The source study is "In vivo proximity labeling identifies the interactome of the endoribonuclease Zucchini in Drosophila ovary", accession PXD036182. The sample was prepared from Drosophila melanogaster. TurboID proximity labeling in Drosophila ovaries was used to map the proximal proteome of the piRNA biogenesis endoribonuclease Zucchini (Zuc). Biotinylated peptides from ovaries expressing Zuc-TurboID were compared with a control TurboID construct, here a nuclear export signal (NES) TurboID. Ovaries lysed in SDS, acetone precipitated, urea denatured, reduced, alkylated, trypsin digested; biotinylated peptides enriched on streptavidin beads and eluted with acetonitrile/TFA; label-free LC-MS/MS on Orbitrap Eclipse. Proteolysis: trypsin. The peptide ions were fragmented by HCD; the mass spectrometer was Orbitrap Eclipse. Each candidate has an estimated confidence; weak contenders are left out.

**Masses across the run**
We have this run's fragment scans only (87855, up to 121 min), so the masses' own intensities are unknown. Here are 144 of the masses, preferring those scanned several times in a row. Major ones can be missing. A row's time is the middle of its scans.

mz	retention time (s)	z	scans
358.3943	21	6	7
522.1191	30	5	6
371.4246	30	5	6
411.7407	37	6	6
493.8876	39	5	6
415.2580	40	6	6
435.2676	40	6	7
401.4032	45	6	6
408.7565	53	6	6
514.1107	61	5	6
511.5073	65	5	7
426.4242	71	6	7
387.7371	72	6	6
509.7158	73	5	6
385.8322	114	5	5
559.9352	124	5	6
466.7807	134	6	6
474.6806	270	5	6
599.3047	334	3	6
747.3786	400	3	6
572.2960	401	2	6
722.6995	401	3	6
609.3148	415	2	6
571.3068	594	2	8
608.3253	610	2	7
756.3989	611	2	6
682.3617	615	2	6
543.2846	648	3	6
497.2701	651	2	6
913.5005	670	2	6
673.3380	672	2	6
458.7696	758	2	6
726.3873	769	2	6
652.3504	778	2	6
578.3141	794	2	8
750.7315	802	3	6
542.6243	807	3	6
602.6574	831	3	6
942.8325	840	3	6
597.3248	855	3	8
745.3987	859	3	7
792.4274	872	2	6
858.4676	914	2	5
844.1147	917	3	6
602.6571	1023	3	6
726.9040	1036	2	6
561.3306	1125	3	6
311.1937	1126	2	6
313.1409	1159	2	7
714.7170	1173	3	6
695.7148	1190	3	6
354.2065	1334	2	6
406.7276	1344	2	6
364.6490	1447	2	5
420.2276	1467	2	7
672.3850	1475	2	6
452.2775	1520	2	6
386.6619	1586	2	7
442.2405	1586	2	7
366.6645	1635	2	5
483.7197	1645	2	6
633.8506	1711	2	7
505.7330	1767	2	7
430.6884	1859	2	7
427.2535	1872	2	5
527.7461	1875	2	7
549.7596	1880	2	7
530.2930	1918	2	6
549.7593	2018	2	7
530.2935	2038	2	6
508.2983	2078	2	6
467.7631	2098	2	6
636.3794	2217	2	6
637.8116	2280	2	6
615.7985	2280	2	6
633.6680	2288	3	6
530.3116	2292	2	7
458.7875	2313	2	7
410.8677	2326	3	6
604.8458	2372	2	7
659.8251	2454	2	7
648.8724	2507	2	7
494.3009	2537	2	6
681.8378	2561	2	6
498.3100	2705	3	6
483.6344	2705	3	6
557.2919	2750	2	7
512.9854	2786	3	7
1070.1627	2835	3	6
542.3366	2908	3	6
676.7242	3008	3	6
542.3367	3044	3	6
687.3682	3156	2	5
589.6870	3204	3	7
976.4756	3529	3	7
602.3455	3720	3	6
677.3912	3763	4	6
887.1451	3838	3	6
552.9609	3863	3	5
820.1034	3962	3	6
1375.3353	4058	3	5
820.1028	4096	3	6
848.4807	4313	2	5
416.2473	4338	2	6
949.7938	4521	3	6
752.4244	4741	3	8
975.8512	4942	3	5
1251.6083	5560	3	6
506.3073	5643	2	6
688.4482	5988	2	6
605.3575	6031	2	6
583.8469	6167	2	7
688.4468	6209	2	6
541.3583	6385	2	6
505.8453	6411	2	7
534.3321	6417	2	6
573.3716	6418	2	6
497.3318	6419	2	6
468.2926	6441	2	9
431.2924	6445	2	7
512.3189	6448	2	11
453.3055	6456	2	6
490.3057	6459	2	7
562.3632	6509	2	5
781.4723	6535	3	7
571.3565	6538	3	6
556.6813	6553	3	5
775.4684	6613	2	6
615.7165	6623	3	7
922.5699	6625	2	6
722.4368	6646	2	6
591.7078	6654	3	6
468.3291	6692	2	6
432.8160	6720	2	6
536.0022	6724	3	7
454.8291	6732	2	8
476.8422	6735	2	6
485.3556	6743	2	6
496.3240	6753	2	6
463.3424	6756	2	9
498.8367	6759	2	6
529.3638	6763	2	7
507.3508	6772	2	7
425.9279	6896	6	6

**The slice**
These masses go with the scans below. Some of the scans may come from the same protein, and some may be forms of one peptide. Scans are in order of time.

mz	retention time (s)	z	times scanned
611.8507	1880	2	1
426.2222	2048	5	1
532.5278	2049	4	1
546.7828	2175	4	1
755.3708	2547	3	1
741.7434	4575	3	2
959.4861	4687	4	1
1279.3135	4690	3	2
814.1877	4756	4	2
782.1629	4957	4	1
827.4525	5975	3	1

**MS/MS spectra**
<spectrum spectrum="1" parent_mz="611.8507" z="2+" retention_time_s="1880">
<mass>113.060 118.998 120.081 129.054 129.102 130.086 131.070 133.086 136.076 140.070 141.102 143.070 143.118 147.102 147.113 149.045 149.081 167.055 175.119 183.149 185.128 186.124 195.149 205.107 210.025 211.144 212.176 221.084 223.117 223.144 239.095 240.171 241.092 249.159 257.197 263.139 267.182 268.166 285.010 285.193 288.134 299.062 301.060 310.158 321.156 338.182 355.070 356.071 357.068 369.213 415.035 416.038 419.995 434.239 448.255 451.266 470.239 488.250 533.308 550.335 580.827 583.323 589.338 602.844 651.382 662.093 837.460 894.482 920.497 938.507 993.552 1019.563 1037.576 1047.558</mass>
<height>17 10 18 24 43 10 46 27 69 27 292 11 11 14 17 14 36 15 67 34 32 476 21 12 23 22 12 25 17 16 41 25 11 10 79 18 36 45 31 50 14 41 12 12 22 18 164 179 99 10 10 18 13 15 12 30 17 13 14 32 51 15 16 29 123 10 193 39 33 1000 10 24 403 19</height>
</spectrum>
Assigned peaks:
175.119: y1 +R
338.182: y2 +Y
451.266: y3 +L
550.335: y4 +V
651.382: y5 +T
837.460: y6 +W
938.507: y7 +T
1037.576: y8 +V
186.124: b1 +(+57.02)-K
285.193: b2 +V
321.156: y2-17
434.239: y3-17
533.308: y4-17
920.497: y7-18
1019.563: y8-18
267.182: b2-18
268.166: b2-17
369.213: b3-17
257.197: a2
602.844: parent-18^2+
288.134: int(TW)
488.250: int(VTWT)
136.076: Y immonium
Peptide: (+57.02)-KVTWTVLYR
Assignment confidence: uncertain
Other candidates: K(+57.02)VTWTVLYR (outside chance)
Protein: Large ribosomal subunit protein eL24 (RpL24, Q9VJY6)

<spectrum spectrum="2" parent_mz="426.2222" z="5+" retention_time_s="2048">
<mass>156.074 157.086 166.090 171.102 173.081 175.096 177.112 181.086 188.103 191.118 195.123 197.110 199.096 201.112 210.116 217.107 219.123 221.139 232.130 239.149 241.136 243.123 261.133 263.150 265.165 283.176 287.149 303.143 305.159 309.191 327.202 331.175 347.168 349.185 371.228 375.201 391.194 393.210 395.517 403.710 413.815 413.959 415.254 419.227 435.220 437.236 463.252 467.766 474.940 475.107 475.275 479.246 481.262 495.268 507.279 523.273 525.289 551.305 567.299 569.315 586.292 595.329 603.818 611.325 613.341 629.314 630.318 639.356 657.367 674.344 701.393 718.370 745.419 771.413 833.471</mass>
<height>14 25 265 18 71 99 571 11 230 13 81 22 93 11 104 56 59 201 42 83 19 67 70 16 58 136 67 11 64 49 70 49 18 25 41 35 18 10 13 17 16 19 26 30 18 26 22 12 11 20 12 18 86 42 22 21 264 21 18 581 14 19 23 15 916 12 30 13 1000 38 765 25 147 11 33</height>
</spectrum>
Assigned peaks:
171.102: y3^2+ +HGK
495.268: y5 +PG
771.413: y7 +IY
603.818: y11^2+
523.273: y9-17^2+
Peptide: MKIGLC(+57.02)AFSGYKIYPGHGK
Assignment confidence: uncertain
Protein: Large ribosomal subunit protein eL24 (RpL24, Q9VJY6), if the peptide is right

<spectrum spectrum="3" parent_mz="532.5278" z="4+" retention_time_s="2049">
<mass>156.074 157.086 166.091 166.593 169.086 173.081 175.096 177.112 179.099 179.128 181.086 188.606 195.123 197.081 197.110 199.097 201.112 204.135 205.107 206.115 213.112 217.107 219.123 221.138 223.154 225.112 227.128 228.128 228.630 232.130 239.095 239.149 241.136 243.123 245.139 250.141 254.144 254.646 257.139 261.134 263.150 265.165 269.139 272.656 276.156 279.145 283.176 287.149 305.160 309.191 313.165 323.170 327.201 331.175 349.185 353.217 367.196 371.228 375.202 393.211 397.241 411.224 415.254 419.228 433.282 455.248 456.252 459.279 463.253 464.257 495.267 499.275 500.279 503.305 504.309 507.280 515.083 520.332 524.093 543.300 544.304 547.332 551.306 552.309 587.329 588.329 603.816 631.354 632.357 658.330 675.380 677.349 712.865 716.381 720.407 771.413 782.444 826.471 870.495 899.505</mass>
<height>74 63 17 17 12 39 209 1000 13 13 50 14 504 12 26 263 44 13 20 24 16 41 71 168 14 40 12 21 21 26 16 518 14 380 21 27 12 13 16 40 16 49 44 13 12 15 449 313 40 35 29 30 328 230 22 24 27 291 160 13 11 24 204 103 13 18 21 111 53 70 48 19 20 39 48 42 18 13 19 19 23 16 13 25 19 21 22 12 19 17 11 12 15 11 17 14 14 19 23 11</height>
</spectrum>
Assigned peaks:
204.135: y2 +GK
495.267: y5 +PGH
658.330: y6 +Y
771.413: y7 +I
899.505: y8 +K
603.816: y11^2+ +SGY
677.349: y12^2+ +F
712.865: y13^2+ +A
Peptide: MKIGLC(+57.02)AFSGYKIYPGHGK
Assignment confidence: probable
Protein: Large ribosomal subunit protein eL24 (RpL24, Q9VJY6)

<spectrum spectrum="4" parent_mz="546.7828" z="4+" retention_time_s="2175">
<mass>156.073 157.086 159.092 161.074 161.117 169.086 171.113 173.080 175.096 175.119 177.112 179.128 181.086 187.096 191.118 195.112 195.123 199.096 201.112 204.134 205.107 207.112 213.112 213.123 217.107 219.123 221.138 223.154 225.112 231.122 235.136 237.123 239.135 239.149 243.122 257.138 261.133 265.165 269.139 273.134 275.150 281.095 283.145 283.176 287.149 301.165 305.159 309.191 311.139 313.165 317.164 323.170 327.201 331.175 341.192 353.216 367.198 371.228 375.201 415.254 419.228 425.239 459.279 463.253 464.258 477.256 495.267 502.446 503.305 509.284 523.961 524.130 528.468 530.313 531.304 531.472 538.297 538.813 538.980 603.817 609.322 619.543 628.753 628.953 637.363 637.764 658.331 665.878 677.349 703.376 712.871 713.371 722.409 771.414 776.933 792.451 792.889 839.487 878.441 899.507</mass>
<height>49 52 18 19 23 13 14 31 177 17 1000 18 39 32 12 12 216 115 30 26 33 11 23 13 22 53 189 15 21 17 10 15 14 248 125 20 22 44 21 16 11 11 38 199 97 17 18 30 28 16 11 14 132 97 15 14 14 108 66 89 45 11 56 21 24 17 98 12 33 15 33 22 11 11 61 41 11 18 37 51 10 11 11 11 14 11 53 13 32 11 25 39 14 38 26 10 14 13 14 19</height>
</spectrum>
Assigned peaks:
204.134: y2 +GK
341.192: y3 +H
495.267: y5 +PG
658.331: y6 +Y
771.414: y7 +I
899.507: y8 +K
603.817: y11^2+ +SGY
677.349: y12^2+ +F
712.871: y13^2+ +A
792.889: y14^2+ +C(+57.02)
317.164: b2 +(+57.02)-MK
207.112: b3-17^2+
235.136: b4-18^2+
161.074: a1
713.371: y13^2+ 13C
Peptide: (+57.02)-MKIGLC(+57.02)AFSGYKIYPGHGK
Assignment confidence: outside chance
Other candidates: MK(+57.02)IGLC(+57.02)AFSGYKIYPGHGK (outside chance)
Protein: Large ribosomal subunit protein eL24 (RpL24, Q9VJY6), if the peptide is right

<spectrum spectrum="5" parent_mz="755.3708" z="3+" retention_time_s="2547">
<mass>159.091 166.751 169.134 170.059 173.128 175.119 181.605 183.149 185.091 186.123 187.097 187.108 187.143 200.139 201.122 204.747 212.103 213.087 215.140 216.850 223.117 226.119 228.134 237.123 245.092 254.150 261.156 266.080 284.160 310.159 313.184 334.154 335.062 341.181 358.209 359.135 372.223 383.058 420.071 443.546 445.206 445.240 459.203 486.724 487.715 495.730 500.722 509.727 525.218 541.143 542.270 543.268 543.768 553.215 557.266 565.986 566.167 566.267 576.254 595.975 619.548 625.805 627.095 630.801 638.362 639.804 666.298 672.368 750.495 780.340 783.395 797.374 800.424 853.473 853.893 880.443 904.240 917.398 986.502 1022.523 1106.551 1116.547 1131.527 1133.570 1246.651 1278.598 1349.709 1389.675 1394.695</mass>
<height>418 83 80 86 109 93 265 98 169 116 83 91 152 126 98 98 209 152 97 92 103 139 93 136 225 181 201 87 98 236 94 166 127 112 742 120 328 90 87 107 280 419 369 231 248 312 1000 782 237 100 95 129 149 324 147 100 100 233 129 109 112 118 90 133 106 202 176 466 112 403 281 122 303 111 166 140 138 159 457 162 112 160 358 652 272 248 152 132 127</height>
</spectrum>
Assigned peaks:
261.156: y2 +NK
358.209: y3 +P
445.240: y4 +S
672.368: y6 +NL
800.424: y7 +Q
986.502: y8 +W
1133.570: y9 +F
1246.651: y10 +I
245.092: b2 +FN(-17.03)
359.135: b4 +GG
553.215: b6 +GH
666.298: b7 +I
780.340: b8 +N
917.398: b9 +H
459.203: b9^2+
509.727: b10^2+ +T
1131.527: b11 +I
566.267: b11^2+
1278.598: b12 +F
639.804: b12^2+
853.893: b15^2+ +WQN
341.181: y3-17
783.395: y7-17
1116.547: y9-17
500.722: b10-18^2+
557.266: b11-18^2+
630.801: b12-18^2+
525.218: a6
173.128: int(LS-28)
185.091: int(SP)
187.143: int(TI-28)
200.139: int(IN-28)
201.122: int(LS)
212.103: int(PN)
215.140: int(TI)
228.134: int(IN)
334.154: int(FW)
542.270: int(WQNL)
576.254: int(FWQN)
159.091: W immonium
Peptide: FN(-17.03)GGGHINHTIFWQNLSPNK
Assignment confidence: favoured
Protein: Superoxide dismutase [Mn], mitochondrial (Sod2, Q00637), if the peptide is right

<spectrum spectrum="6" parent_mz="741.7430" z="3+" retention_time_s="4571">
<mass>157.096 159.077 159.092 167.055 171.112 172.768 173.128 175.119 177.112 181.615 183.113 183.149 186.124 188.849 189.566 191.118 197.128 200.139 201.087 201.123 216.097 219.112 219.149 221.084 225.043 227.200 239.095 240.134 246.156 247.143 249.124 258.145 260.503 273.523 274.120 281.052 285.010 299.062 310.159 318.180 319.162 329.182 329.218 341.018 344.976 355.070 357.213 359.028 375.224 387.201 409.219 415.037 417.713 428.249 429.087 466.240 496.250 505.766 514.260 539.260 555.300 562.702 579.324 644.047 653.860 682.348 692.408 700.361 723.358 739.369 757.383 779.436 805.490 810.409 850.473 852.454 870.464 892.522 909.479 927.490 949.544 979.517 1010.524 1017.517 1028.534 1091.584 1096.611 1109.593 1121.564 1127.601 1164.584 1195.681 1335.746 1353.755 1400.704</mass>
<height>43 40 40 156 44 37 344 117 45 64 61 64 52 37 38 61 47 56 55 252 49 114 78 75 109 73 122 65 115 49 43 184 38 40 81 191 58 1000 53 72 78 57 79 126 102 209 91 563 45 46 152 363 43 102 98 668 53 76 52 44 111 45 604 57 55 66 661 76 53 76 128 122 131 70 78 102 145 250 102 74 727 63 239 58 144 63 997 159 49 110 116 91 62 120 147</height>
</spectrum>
Assigned peaks:
175.119: y1 +R
246.156: y2 +A
409.219: y3 +Y
466.240: y4 +G
579.324: y5 +I
692.408: y6 +I
805.490: y7 +L
892.522: y8 +S
949.544: y9 +G
1096.611: y10 +F
1195.681: y11 +V
1353.755: y13 +GT
201.123: b2 +TV
258.145: b3 +G
357.213: b4 +V
428.249: b5 +A
700.361: b9
757.383: b10 +G
870.464: b11 +I
927.490: b12 +G
1028.534: b13 +T
1127.601: b14 +V
1335.746: y13-18
183.113: b2-18
240.134: b3-18
682.348: b9-18
739.369: b10-18
852.454: b11-18
909.479: b12-18
1010.524: b13-18
1109.593: b14-18
1400.704: b17-18
173.128: a2
329.218: a4
157.096: int(VG)
159.077: int(GT)
171.112: int(VA)
216.097: int(AGS)
219.149: int(VF-28)
247.143: int(VF)
329.182: int(GIGT)
Peptide: TVGVAGSGAGIGTVFGSLIIGYAR
Assignment confidence: secure
Protein: ATPase protein 9 (ATPsynC, Q6NN09)

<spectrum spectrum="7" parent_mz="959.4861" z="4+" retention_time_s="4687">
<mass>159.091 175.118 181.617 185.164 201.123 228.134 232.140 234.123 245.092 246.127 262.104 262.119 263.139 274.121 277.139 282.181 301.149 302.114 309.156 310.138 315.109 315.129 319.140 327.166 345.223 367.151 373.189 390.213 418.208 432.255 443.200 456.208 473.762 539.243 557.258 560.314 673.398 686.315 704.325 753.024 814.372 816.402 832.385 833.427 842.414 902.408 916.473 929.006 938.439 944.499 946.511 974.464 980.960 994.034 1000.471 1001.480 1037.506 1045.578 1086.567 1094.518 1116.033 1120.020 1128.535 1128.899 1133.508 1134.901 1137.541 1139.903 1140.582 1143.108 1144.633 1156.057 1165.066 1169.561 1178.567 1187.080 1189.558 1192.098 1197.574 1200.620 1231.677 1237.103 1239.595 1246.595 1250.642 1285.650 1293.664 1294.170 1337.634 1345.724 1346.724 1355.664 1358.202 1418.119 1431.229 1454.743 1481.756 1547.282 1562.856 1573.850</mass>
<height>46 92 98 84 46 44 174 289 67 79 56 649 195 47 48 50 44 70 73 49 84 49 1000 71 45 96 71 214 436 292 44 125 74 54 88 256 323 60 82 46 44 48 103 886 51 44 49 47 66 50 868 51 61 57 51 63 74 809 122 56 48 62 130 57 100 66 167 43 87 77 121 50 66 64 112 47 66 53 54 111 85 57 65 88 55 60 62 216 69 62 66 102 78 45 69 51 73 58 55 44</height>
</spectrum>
Assigned peaks:
175.118: y1 +R
232.140: y2 +G
345.223: y3 +L
432.255: y4 +S
560.314: y5 +Q
673.398: y6 +L
833.427: y7 +C(+57.02)
946.511: y8 +I
473.762: y8^2+
1045.578: y9 +V
1231.677: y11 +SV
1345.724: y12 +N
929.006: y16^2+
1086.567: y18^2+ +WE
1143.108: y19^2+ +L
1200.620: y20^2+ +D
1293.664: y22^2+ +SV
1431.229: y24^2+ +FQ
1481.756: y25^2+ +T
1139.903: y29^3+
262.119: b2 +NF
319.140: b3 +G
418.208: b4 +V
974.464: b9
816.402: y7-17
1192.098: y20-17^2+
245.092: b2-17
302.114: b3-17
1337.634: b23-17^2+
234.123: a2
390.213: a4
201.123: int(SL)
228.134: int(NL)
246.127: int(IC(+57.02)-28)
274.121: int(IC(+57.02))
301.149: int(NSV)
309.156: int(PTQ-18)
327.166: int(PTQ)
373.189: int(VIC(+57.02))
456.208: int(PTQE)
557.258: int(PTQET)
704.325: int(PTQETF)
159.091: W immonium
1346.724: y12 13C
Peptide: NFGVPTQETFQSVDLWERQNLNSVVIC(+57.02)LQSLGR
Assignment confidence: secure
Protein: Transgelin (Chd64, Q9VZI1)

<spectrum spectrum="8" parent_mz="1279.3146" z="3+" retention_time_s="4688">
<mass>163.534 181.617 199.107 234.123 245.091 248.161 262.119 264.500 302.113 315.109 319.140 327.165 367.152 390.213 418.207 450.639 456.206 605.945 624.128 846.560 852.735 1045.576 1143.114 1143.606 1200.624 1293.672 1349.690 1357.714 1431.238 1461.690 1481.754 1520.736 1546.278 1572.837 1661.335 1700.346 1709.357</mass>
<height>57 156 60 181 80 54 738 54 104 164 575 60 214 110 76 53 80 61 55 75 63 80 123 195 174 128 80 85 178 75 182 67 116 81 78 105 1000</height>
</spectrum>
Assigned peaks:
1045.576: y9
1572.837: y14
1143.114: y19^2+
1200.624: y20^2+ +D
1293.672: y22^2+ +SV
1357.714: y23^2+ +Q
1431.238: y24^2+ +F
1481.754: y25^2+ +T
1546.278: y26^2+ +E
1709.357: y29^2+ +PTQ
262.119: b2 +NF
319.140: b3 +G
418.207: b4 +V
1700.346: y29-18^2+
245.091: b2-17
302.113: b3-17
234.123: a2
390.213: a4
199.107: int(PT)
327.165: int(PTQ)
456.206: int(PTQE)
1143.606: y19^2+ 13C
Peptide: NFGVPTQETFQSVDLWERQNLNSVVIC(+57.02)LQSLGR as its M+1 isotope
Assignment confidence: probable
Protein: Transgelin (Chd64, Q9VZI1)

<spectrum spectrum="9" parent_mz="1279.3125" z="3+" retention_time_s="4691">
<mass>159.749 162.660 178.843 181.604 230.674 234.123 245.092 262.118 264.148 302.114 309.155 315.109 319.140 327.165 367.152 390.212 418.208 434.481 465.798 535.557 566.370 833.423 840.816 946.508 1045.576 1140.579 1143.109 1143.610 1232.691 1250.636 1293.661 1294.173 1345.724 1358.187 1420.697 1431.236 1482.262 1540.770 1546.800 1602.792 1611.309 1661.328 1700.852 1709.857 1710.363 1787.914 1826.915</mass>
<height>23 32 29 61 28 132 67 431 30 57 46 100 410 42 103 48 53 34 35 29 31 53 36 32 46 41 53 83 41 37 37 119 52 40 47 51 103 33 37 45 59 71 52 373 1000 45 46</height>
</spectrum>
Assigned peaks:
833.423: y7
946.508: y8 +I
1045.576: y9 +V
1345.724: y12 +NSV
1143.610: y19^2+
1250.636: y21^2+ +VD
1294.173: y22^2+ +S
1358.187: y23^2+ +Q
1482.262: y25^2+ +TF
1546.800: y26^2+ +E
1661.328: y28^2+ +TQ
1709.857: y29^2+ +P
1787.914: y31^2+ +GV
262.118: b2 +NF
319.140: b3 +G
418.208: b4 +V
1700.852: y29-18^2+
245.092: b2-17
302.114: b3-17
234.123: a2
390.212: a4
309.155: int(PTQ-18)
327.165: int(PTQ)
1710.363: y29^2+ 13C
Peptide: NFGVPTQETFQSVDLWERQN(+0.98)LNSVVIC(+57.02)LQSLGR
Assignment confidence: outside chance
Other candidates: NFGVPTQETFQSVDLWERQ(+0.98)NLNSVVIC(+57.02)LQSLGR (outside chance); NFGVPTQETFQ(+0.98)SVDLWERQNLNSVVIC(+57.02)LQSLGR (outside chance)
Protein: Transgelin (Chd64, Q9VZI1), if the peptide is right

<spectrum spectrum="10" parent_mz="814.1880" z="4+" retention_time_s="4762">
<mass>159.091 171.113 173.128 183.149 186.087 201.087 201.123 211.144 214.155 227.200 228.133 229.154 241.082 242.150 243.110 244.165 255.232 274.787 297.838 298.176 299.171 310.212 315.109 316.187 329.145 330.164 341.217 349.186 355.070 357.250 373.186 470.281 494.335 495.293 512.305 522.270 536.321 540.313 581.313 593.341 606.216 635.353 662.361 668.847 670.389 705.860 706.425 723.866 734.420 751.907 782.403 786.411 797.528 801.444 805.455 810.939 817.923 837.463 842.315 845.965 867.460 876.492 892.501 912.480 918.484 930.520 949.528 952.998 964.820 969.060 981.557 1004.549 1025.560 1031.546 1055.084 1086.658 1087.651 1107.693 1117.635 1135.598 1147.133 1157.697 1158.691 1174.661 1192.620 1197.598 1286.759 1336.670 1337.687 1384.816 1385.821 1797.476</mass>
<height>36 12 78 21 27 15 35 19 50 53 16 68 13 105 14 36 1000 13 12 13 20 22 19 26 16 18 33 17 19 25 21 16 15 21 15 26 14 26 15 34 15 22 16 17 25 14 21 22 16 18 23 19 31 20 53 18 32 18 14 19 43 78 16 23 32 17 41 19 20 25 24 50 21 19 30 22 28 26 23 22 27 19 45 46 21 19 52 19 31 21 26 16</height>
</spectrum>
Assigned peaks:
536.321: y4
593.341: y5 +G
706.425: y6 +L
892.501: y7 +W
298.176: y7^3+
949.528: y8 +G
1135.598: y9 +W
1192.620: y10 +G
1336.670: y12 +GS
668.847: y12^2+
782.403: y14^2+ +VQ
817.923: y15^2+ +A
867.460: y16^2+ +V
201.123: b2 +SL
330.164: b3 +E
845.965: b15^2+
1031.546: b19^2+
723.866: y13-18^2+
751.907: b13-18^2+
801.444: b14-18^2+
837.463: b15-17^2+
173.128: a2
159.091: W immonium
Peptide: SLEEFKKELTTLTVAVQGSGWGWLGFNKK
Assignment confidence: probable
Protein: Superoxide dismutase [Mn], mitochondrial (Sod2, Q00637)
Likely also present: ENQKPLLGIC(+57.02)LGLQAAVIEFAR (3+, m/z 814.12): y4 522.270, y5 635.353, y6 734.420, y7 805.455, y8 876.492, y9 1004.549, y10 1117.635, y11 1174.661

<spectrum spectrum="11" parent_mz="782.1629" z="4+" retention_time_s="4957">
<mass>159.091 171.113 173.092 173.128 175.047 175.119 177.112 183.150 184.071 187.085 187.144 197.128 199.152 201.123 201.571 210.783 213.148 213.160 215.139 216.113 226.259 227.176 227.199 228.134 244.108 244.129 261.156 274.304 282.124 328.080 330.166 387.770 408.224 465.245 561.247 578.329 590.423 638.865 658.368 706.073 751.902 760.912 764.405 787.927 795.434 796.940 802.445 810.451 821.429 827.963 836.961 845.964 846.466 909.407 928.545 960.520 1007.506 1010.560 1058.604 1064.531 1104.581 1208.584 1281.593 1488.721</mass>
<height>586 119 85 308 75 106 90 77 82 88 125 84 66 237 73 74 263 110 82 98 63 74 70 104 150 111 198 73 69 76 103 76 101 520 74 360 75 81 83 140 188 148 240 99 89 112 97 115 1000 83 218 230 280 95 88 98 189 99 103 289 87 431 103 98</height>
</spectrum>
Relative to scan 10, this peptide measures about 128.10 Da lighter. Shared peaks include that scan's b2, b3 and b15^2+. Moved by the same mass: that scan's y4 to 408.224 (y3 here), y5 to 465.245 (y4 here), y6 to 578.329 (y5 here), y7 to 764.405 (y6 here), y8 to 821.429 (y7 here).
Assigned peaks:
261.156: y2 +NK
408.224: y3 +F
465.245: y4 +G
578.329: y5 +L
764.405: y6 +W
821.429: y7 +G
1007.506: y8 +W
1064.531: y9 +G
1208.584: y11 +GS
201.123: b2 +SL
330.166: b3 +E
1104.581: b9
760.912: b13^2+
810.451: b14^2+ +V
845.964: b15^2+ +A
244.129: y2-17
1488.721: y14-18
751.902: b13-18^2+
836.961: b15-18^2+
173.128: a2
171.113: int(VA)
187.144: int(LT-28)
197.128: int(LT-18)
215.139: int(LT)
216.113: int(GW-28)
228.134: int(VQ)
244.108: int(GW)
159.091: W immonium
846.466: b15^2+ 13C
Peptide: SLEEFKKELTTLTVAVQGSGWGWLGFNK
Assignment confidence: secure
Protein: Superoxide dismutase [Mn], mitochondrial (Sod2, Q00637)

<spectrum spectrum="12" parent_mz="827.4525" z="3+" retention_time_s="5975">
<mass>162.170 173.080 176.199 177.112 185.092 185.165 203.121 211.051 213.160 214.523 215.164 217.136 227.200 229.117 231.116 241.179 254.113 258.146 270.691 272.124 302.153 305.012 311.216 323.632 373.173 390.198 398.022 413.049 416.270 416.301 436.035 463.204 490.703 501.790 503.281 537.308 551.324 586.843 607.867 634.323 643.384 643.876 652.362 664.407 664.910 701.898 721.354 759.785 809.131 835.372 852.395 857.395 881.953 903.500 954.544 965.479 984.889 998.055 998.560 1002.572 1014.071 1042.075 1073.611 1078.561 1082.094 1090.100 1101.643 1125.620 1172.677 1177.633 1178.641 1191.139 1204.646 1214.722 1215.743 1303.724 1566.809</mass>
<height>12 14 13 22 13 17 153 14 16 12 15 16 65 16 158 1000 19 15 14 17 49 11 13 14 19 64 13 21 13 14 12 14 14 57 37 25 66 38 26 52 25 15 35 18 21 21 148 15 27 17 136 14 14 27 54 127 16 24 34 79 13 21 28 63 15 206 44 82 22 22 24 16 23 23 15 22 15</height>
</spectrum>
Assigned peaks:
390.198: y3 +NEK
503.281: y4 +I
634.323: y5 +M
721.354: y6 +S
852.395: y7 +M
965.479: y8 +L
1078.561: y9 +L
1177.633: y10 +V
954.544: y17^2+
998.055: y18^2+ +S
1090.100: y20^2+ +PS
1125.620: y21^2+ +A
1191.139: y22^2+ +M
231.116: b2 +VM
302.153: b3 +A
1204.646: b12
1303.724: b13 +V
652.362: b13^2+
701.898: b14^2+ +V
258.146: y2-18
373.173: y3-17
835.372: y7-17
203.121: a2
185.092: int(PS)
185.165: int(IV-28)
213.160: int(IV)
254.113: int(PSS-18)
272.124: int(PSS)
463.204: int(LMSM)
998.560: y18^2+ 13C
1178.641: y10 13C
Peptide: VMAPSSPPRPAIVVLLMSMINEK
Assignment confidence: secure
Protein: General vesicular transport factor p115 (p115, Q9W3N6)

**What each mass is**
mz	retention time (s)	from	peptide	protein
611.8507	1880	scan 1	(+57.02)-KVTWTVLYR (site uncertain)	RpL24
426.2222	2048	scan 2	MKIGLC(+57.02)AFSGYKIYPGHGK (uncertain)	RpL24, if the peptide is right
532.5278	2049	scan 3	MKIGLC(+57.02)AFSGYKIYPGHGK	RpL24
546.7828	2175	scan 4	(+57.02)-MKIGLC(+57.02)AFSGYKIYPGHGK (only a guess)	RpL24, if the peptide is right
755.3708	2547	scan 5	FN(-17.03)GGGHINHTIFWQNLSPNK (uncertain)	Sod2, if the peptide is right
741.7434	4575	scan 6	TVGVAGSGAGIGTVFGSLIIGYAR	ATPsynC
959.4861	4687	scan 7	NFGVPTQETFQSVDLWERQNLNSVVIC(+57.02)LQSLGR	Chd64
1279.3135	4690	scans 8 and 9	NFGVPTQETFQSVDLWERQNLNSVVIC(+57.02)LQSLGR as its M+1 isotope	Chd64
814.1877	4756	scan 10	SLEEFKKELTTLTVAVQGSGWGWLGFNKK	Sod2
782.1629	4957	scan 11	SLEEFKKELTTLTVAVQGSGWGWLGFNK	Sod2
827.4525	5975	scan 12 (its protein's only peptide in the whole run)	VMAPSSPPRPAIVVLLMSMINEK	p115 (rests on one peptide)

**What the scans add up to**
- Scans 1 and 3: 2 peptides of Large ribosomal subunit protein eL24 (RpL24, Q9VJY6). These scans cover residues 1-19 and 48-56 of its 155 residues. Scans 2 and 4 may belong here too.
- Scans 10 and 11: 2 peptides of Superoxide dismutase [Mn], mitochondrial (Sod2, Q00637). These scans cover residues 119-147 of its 217 residues. Scan 5 may belong here too.